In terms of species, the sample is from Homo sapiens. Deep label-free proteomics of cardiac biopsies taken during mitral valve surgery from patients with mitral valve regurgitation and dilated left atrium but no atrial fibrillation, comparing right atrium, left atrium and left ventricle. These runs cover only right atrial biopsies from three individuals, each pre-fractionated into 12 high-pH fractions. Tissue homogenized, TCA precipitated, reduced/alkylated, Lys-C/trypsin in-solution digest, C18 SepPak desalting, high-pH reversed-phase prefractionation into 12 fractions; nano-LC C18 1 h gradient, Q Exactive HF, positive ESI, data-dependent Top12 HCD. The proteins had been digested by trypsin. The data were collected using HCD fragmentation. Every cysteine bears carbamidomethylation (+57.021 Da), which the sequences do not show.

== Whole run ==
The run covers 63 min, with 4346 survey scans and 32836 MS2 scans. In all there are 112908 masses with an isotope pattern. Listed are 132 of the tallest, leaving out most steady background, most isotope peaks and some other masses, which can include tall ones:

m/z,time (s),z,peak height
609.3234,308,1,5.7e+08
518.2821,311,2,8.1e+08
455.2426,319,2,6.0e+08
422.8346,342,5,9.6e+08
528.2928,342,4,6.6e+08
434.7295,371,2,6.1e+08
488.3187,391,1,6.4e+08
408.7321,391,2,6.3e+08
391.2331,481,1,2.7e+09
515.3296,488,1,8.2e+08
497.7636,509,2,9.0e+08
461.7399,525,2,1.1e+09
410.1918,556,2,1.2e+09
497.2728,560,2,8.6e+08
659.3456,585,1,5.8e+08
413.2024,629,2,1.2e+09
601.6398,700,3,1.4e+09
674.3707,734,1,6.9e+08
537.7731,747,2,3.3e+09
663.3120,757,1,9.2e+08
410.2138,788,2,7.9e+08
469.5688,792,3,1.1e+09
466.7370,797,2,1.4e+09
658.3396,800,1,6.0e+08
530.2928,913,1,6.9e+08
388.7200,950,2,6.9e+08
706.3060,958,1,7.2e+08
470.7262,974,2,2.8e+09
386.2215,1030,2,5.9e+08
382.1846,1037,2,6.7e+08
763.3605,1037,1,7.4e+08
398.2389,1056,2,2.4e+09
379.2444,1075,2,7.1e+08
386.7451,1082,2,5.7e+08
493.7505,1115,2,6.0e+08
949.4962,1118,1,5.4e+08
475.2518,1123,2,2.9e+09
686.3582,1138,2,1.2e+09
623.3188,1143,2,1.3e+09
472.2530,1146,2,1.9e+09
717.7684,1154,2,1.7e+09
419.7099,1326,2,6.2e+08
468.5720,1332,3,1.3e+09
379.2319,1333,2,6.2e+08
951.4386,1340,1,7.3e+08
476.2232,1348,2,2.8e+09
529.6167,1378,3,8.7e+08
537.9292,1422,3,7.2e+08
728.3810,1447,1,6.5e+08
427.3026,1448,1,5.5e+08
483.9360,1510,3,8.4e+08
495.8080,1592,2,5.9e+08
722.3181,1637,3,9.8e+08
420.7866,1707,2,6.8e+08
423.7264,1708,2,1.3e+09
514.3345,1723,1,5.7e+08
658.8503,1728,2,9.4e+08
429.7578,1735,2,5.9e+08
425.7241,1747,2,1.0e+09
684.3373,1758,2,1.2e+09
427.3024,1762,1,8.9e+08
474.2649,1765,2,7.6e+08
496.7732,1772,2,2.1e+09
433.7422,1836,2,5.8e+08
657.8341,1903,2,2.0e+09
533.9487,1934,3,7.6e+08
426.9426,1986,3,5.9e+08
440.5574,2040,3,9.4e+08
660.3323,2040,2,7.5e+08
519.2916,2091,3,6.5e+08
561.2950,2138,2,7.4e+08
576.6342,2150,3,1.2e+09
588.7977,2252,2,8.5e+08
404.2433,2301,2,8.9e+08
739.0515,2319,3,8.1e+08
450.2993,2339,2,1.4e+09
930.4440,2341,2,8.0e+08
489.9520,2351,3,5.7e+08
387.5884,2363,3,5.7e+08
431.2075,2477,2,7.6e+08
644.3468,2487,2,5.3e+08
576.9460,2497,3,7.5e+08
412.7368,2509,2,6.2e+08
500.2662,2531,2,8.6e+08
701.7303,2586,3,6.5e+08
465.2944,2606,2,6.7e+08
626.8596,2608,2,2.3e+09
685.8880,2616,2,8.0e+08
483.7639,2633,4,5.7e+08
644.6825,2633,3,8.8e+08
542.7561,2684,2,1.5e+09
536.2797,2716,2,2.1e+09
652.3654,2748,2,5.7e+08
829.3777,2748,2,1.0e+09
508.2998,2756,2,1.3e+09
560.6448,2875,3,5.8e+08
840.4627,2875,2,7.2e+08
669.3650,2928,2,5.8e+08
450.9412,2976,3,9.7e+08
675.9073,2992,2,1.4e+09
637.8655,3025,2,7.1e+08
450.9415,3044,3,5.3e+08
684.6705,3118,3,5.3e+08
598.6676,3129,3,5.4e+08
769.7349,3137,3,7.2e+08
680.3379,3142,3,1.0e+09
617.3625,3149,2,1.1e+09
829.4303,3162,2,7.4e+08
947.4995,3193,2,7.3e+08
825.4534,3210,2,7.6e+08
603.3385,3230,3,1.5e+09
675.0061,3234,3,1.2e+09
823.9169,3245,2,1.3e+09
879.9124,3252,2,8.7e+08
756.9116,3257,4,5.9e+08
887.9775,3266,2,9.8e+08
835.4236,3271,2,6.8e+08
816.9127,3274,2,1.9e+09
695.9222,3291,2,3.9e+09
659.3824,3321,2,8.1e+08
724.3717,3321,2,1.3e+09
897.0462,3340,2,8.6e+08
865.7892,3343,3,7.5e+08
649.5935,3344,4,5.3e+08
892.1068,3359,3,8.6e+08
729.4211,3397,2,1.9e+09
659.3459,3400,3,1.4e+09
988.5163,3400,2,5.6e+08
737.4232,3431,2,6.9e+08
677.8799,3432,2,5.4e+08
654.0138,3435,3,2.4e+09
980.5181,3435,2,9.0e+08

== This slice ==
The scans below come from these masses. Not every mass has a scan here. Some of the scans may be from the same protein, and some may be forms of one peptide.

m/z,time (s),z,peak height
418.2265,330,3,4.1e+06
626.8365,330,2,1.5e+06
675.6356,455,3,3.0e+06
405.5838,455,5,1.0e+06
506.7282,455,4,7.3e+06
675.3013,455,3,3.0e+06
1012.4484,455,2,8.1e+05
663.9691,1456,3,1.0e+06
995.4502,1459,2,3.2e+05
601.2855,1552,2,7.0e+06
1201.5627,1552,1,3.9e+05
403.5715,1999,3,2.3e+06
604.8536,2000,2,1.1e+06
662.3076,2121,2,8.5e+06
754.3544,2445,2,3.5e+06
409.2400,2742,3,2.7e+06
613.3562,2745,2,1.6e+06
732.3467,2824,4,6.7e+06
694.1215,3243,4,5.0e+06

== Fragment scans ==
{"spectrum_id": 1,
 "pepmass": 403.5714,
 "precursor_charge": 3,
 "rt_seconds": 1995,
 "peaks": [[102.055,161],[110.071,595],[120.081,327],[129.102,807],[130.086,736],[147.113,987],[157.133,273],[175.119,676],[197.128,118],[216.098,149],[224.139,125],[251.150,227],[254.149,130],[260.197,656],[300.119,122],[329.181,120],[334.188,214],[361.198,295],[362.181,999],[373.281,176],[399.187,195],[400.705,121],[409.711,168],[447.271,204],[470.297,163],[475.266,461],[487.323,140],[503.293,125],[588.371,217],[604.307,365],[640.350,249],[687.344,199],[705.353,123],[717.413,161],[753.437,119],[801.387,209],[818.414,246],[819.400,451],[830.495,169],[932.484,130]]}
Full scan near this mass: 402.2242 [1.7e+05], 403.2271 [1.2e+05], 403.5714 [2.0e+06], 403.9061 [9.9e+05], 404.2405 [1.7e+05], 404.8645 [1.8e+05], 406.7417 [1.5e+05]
Likeliest peptide: QLHLETNILK [confident]
Protein: A-kinase anchor protein SPHKAP (SPHKAP, Q2M3C7)
Annotated peaks:
Imm-E	102.055
Imm-H	110.071
y1-H2O	129.102
y1-NH3	130.086
y1	147.113
int(TN)	216.098
b2-H2O	224.139
int(LH)	251.150
y2	260.197
int(TNI)	329.181
b3-H2O	361.198
b3-NH3	362.181
y3	373.281
b7-H2O++	409.711
y4-NH3	470.297
y4	487.323
y5	588.371
b5-NH3	604.307
b6-NH3	705.353
y6	717.413
b7-H2O	818.414
b7-NH3	819.400
y7	830.495
b8-NH3	932.484

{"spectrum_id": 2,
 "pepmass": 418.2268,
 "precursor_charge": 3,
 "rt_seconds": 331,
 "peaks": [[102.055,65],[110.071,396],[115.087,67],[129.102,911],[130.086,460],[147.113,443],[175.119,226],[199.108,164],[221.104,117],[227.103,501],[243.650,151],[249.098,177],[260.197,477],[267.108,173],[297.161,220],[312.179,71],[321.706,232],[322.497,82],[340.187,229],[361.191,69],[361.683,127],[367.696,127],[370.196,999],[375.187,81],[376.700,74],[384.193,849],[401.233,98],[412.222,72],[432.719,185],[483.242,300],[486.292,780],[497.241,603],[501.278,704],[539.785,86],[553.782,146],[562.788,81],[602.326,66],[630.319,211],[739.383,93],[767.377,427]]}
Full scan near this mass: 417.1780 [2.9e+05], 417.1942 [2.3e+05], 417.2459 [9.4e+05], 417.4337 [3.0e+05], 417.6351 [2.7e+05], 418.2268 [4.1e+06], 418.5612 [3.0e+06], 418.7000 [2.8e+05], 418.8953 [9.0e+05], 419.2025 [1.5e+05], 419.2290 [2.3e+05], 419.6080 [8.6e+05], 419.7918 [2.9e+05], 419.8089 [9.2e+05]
Likeliest peptide: RKTDEHPELK [confident]
Protein: A-kinase anchor protein SPHKAP (SPHKAP, Q2M3C7)
Annotated peaks:
Imm-E	102.055
Imm-H	110.071
y1-H2O	129.102
y1-NH3	130.086
y1	147.113
int(PE-CO)	199.108
int(PE)	227.103
y4++	243.650
int(EH-H2O)	249.098
y2	260.197
int(EH)	267.108
y5++	312.179
int(PEL)	340.187
y6-H2O++	367.696
b6-H2O++	375.187
y6++	376.700
b6++	384.193
p-H2O+++	412.222
b7++	432.719
y4	486.292
b8++	497.241
b4	501.278
y9-H2O++	539.785
b9++	553.782
a5	602.326
b5	630.319
a6	739.383
b6	767.377

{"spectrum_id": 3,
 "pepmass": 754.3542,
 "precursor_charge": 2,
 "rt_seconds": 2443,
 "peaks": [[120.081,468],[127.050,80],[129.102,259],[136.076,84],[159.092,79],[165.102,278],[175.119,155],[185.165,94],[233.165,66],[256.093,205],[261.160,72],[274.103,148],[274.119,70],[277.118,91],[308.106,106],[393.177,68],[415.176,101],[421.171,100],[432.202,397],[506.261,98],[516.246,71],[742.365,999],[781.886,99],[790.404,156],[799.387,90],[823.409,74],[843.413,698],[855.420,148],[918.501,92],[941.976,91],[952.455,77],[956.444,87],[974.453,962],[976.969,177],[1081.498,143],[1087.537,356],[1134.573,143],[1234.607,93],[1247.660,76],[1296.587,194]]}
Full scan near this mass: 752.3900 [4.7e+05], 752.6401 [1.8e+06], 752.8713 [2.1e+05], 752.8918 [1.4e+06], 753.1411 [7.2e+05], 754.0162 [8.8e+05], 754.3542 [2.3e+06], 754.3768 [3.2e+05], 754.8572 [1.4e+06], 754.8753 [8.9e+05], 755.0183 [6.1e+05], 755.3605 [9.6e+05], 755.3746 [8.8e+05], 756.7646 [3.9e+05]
Likeliest peptide: GSEFLMTPNVPCR [confident]
Protein: A-kinase anchor protein SPHKAP (SPHKAP, Q2M3C7)
Annotated peaks:
Imm-F	120.081
b2-H2O	127.050
y1	175.119
int(FL-CO)	233.165
b3-H2O	256.093
int(FL)	261.160
b3	274.103
int(EF)	277.118
a4	393.177
y3-NH3	415.176
b4	421.171
y3	432.202
b5-H2O	516.246
y6	742.365
y7	843.413
y8-H2O	956.444
y8	974.453
y9	1087.537
y10	1234.607

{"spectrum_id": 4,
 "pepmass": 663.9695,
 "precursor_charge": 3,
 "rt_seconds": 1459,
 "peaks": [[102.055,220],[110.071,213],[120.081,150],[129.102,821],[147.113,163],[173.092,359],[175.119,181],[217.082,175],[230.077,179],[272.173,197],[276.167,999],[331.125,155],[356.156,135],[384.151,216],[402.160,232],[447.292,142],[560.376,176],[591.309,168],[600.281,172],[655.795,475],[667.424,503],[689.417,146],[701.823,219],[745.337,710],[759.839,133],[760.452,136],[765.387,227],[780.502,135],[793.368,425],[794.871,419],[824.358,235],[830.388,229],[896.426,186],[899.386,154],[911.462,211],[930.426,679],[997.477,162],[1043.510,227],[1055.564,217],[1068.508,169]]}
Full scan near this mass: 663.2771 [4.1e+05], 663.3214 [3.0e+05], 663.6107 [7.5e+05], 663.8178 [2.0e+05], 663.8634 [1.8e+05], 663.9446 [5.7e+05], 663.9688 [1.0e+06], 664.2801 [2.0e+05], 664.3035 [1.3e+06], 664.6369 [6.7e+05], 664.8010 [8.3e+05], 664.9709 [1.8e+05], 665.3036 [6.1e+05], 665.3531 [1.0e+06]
Likeliest peptide: GGDTAVSACQIHSDSLDTR [confident]
Protein: A-kinase anchor protein SPHKAP (SPHKAP, Q2M3C7)
Annotated peaks:
Imm-H	110.071
int(TA)	173.092
y1	175.119
int(DT)	217.082
b3	230.077
y2	276.167
b4	331.125
b5-H2O	384.151
b5	402.160
y5	591.309
y12++	701.823
y13++	745.337
y7	793.368
y14++	794.871
y15++	830.388
b18-H2O++	899.386
y8	930.426
y9	1043.510

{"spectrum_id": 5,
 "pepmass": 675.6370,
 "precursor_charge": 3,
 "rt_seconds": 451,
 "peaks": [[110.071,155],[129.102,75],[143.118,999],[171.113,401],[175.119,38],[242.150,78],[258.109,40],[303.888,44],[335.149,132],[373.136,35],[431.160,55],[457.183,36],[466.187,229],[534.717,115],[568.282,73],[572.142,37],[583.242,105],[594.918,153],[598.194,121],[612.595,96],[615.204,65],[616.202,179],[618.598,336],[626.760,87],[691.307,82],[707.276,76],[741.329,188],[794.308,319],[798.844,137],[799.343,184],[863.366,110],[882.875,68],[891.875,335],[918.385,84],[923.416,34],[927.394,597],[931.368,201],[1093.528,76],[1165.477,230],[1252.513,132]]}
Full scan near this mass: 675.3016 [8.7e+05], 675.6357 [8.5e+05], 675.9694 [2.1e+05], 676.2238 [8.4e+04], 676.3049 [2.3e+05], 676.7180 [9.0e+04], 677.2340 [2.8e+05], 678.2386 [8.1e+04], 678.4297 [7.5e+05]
Likeliest peptide: GIAGEDTKSPHHSENECR as its M+1 isotope [confident]
Protein: A-kinase anchor protein SPHKAP (SPHKAP, Q2M3C7)
Annotated peaks:
Imm-H	110.071
a2	143.118
b2	171.113
y1	175.119
b3	242.150
int(AGE)	258.109
y2	335.149
int(ENE)	373.136
y7-H2O++	457.183
y7++	466.187
y8++	534.717
y9++	583.242
y15+++	594.918
y16+++	618.598
y10++	626.760
y5	707.276
y12++	741.329
y6	794.308
y13++	798.844
y13++ isotope	799.343
y14++	863.366
y15-H2O++	882.875
y15++	891.875
y16-H2O++	918.385
y16++	927.394
y7	931.368
b11	1093.528
y9	1165.477
y10	1252.513

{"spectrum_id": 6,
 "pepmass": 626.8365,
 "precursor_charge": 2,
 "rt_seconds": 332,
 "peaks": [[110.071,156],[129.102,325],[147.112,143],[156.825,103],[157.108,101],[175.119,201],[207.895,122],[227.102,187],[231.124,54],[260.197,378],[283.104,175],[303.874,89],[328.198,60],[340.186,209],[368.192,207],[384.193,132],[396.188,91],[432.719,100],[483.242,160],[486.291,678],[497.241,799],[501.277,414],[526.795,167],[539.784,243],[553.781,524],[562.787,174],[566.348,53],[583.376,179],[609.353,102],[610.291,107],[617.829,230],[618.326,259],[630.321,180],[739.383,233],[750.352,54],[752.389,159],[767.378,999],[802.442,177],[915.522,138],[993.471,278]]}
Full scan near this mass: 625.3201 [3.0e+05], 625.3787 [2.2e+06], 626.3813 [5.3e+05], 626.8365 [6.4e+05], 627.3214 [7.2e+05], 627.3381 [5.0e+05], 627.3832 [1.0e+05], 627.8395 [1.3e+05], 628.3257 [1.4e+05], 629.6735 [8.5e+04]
Same neutral mass as scan 2, at another charge and at about the same time. The peaks in common include that scan's b6, b6++, b7++, b8++, b9++, y1, y2 and y4.
Likeliest peptide: RKTDEHPELK [confident]
Protein: A-kinase anchor protein SPHKAP (SPHKAP, Q2M3C7)
Annotated peaks:
Imm-H	110.071
y1-H2O	129.102
y1	147.112
int(PE)	227.102
y2	260.197
int(PEL)	340.186
b6++	384.193
b7++	432.719
y4	486.291
b8++	497.241
b4	501.277
y9-H2O++	539.784
b9++	553.781
p-H2O++	617.829
p-NH3++	618.326
b5	630.321
a6	739.383
b6-NH3	750.352
y6	752.389
b6	767.378
b8	993.471

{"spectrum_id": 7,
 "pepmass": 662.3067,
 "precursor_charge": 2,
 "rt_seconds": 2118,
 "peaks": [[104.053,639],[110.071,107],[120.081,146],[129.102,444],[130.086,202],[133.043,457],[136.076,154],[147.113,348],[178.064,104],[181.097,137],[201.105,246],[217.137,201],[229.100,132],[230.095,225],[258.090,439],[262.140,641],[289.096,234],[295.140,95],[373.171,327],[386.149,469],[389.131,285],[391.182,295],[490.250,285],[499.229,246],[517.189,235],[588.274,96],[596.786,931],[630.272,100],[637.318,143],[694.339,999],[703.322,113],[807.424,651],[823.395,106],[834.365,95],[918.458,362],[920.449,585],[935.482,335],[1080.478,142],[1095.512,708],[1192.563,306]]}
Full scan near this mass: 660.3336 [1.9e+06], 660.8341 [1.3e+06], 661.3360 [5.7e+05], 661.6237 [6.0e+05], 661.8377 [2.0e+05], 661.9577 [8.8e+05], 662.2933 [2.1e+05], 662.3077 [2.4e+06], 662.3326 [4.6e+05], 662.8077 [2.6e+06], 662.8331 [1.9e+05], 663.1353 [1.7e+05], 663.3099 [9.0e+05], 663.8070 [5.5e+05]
Likeliest peptide: MPCQIGFVEDK [confident]
Protein: A-kinase anchor protein SPHKAP (SPHKAP, Q2M3C7)
Annotated peaks:
Imm-M	104.053
Imm-F	120.081
y1-H2O	129.102
y1-NH3	130.086
Imm-C(cam)	133.043
y1	147.113
a2	201.105
b2	229.100
int(PC-CO)	230.095
int(PC)	258.090
y2	262.140
int(CQ)	289.096
y3-H2O	373.171
int(PCQ)	386.149
b3	389.131
y3	391.182
y4	490.250
int(PCQI)	499.229
b4	517.189
y10-NH3++	588.274
y10++	596.786
b5	630.272
y5	637.318
y6	694.339
int(PCQIGF)	703.322
y7	807.424
b7	834.365
y8-NH3	918.458
y8	935.482
y9	1095.512
y10	1192.563

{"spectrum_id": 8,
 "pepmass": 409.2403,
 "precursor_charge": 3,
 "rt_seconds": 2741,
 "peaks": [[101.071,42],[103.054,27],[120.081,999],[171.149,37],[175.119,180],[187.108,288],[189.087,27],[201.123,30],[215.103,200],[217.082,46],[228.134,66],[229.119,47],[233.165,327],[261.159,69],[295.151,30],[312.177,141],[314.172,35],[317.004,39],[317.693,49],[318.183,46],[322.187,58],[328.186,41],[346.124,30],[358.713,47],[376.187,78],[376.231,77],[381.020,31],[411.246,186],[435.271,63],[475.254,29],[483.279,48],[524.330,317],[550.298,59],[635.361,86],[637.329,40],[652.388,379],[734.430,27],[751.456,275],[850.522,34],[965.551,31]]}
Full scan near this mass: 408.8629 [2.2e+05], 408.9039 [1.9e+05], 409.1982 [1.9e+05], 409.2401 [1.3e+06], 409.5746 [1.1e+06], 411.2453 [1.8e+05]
Likeliest peptide: FLDVVQLVHR [confident]
Protein: A-kinase anchor protein SPHKAP (SPHKAP, Q2M3C7)
Annotated peaks:
Imm-Q	101.071
Imm-F	120.081
y1	175.119
int(DV-CO)	187.108
int(LD-CO)	201.123
int(DV)	215.103
int(VQ)	228.134
int(LD)	229.119
a2	233.165
b2	261.159
y2-NH3	295.151
y2	312.177
int(DVV)	314.172
y5-NH3++	318.183
int(LDV)	328.186
b3	376.187
y6++	376.231
y3	411.246
b4	475.254
y8++	483.279
y4	524.330
y5-NH3	635.361
y5	652.388
y6-NH3	734.430
y6	751.456
y7	850.522
y8	965.551

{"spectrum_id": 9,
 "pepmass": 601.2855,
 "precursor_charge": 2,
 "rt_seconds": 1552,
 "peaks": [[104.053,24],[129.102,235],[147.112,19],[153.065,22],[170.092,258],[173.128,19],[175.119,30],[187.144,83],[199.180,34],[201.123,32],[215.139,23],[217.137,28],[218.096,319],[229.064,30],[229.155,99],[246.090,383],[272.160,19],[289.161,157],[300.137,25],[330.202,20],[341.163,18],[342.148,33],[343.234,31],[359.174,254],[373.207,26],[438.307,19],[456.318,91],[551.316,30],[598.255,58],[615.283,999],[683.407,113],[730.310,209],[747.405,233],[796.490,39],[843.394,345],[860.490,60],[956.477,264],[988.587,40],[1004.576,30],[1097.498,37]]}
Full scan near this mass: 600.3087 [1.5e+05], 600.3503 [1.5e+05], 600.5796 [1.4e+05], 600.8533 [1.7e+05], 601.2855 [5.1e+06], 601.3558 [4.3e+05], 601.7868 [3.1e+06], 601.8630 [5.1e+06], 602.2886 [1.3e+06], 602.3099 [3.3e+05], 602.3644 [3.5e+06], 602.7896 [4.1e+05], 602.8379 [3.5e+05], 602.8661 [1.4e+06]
Likeliest peptide: NMIIDPNDNR [confident]
Protein: A-kinase anchor protein SPHKAP (SPHKAP, Q2M3C7)
Annotated peaks:
Imm-M	104.053
y1	175.119
a2	218.096
b2-NH3	229.064
b2	246.090
y2	289.161
b3-H2O	341.163
b3-NH3	342.148
b3	359.174
y5-NH3	598.255
y5	615.283
y6	730.310
y7	843.394
y8	956.477
Another precursor seems to contribute: TLKIPAM(+15.99)TIAK, 2+, precursor 601.86. Ions: y1 147.112, b2 215.139, b3 343.234, b4 456.318, y7 747.405, y8 860.490, y9 988.587

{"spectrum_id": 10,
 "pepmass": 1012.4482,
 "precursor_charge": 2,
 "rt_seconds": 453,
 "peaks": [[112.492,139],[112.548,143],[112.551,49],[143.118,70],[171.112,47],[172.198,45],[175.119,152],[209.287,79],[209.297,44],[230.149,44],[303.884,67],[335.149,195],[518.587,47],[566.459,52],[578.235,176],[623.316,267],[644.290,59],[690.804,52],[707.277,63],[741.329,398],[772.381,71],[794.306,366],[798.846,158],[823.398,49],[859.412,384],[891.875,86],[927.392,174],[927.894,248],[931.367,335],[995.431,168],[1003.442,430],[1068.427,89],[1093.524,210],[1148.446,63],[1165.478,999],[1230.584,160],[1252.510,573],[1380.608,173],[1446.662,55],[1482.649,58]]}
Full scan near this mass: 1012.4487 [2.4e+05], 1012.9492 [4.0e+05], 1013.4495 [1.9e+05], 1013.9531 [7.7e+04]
Likeliest peptide: GIAGEDTKSPHHSENECR [confident]
Protein: A-kinase anchor protein SPHKAP (SPHKAP, Q2M3C7)
Annotated peaks:
a2	143.118
b2	171.112
y1	175.119
int(TK)	230.149
y2	335.149
y4	578.235
b7	644.290
y11++	690.804
y5	707.277
y12++	741.329
b8	772.381
y6	794.306
y13++	798.846
b9	859.412
y15++	891.875
y16++	927.392
y16++ isotope	927.894
y7	931.367
p-H2O++	1003.442
y8	1068.427
b11	1093.524
y9-NH3	1148.446
y9	1165.478
b12	1230.584
y10	1252.510
y11	1380.608
b14	1446.662

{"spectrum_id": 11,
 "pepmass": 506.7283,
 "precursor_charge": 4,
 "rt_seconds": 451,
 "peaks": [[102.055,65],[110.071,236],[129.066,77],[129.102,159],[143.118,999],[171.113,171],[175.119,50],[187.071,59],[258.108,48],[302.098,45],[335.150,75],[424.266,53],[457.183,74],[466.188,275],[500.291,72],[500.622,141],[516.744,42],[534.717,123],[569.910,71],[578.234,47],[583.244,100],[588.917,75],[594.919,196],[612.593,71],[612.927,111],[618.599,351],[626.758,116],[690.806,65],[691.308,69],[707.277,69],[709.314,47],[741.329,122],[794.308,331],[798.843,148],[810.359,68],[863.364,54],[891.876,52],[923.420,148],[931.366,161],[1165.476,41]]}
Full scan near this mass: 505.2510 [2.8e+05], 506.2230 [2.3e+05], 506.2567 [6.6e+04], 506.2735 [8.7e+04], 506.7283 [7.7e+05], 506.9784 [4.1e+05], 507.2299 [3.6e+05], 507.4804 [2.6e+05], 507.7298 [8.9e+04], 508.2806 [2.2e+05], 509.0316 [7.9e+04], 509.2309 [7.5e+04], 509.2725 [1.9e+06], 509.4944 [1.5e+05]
Same neutral mass as scan 10, in a different charge state and at about the same time. Recurring here: scan 10's y5, y6, y7, y9, y11++, y12++, y13++ and y15++.
Likeliest peptide: GIAGEDTKSPHHSENECR [confident]
Protein: A-kinase anchor protein SPHKAP (SPHKAP, Q2M3C7)
Annotated peaks:
Imm-E	102.055
Imm-H	110.071
int(AG)	129.066
a2	143.118
b2	171.113
y1	175.119
int(GE)	187.071
int(AGE)	258.108
int(GED)	302.098
y2	335.150
y7-H2O++	457.183
y7++	466.188
y8++	534.717
y4	578.234
y9++	583.244
y15+++	594.919
y16+++	618.599
y10++	626.758
y11++	690.806
y11++ isotope	691.308
y5	707.277
y12++	741.329
y6	794.308
y13++	798.843
y14++	863.364
y15++	891.876
y7	931.366
y9	1165.476

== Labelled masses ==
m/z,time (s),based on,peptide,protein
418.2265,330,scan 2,RKTDEHPELK,SPHKAP
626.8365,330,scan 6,RKTDEHPELK,SPHKAP
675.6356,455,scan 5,GIAGEDTKSPHHSENECR as its M+1 isotope,SPHKAP
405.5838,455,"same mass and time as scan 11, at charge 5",GIAGEDTKSPHHSENECR,SPHKAP
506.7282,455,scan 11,GIAGEDTKSPHHSENECR,SPHKAP
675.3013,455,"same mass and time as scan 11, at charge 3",GIAGEDTKSPHHSENECR,SPHKAP
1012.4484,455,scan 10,GIAGEDTKSPHHSENECR,SPHKAP
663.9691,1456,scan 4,GGDTAVSACQIHSDSLDTR,SPHKAP
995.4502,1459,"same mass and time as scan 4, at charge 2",GGDTAVSACQIHSDSLDTR,SPHKAP
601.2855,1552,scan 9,NMIIDPNDNR,SPHKAP
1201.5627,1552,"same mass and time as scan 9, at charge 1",NMIIDPNDNR,SPHKAP
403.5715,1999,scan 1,QLHLETNILK,SPHKAP
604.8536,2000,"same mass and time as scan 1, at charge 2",QLHLETNILK,SPHKAP
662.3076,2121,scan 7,MPCQIGFVEDK,SPHKAP
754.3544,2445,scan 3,GSEFLMTPNVPCR,SPHKAP
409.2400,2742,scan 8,FLDVVQLVHR,SPHKAP
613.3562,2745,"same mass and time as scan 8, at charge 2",FLDVVQLVHR,SPHKAP
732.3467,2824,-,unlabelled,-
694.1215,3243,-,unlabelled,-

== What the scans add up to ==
- Scans 1, 2, 3, 4, 5, 6, 7, 8, 9, 10 and 11: 8 peptides of A-kinase anchor protein SPHKAP (SPHKAP, Q2M3C7). These scans cover residues 66-76, 189-198, 687-696, 837-854, 965-977, 1005-1014, 1471-1489 and 1654-1663 of its 1700 residues.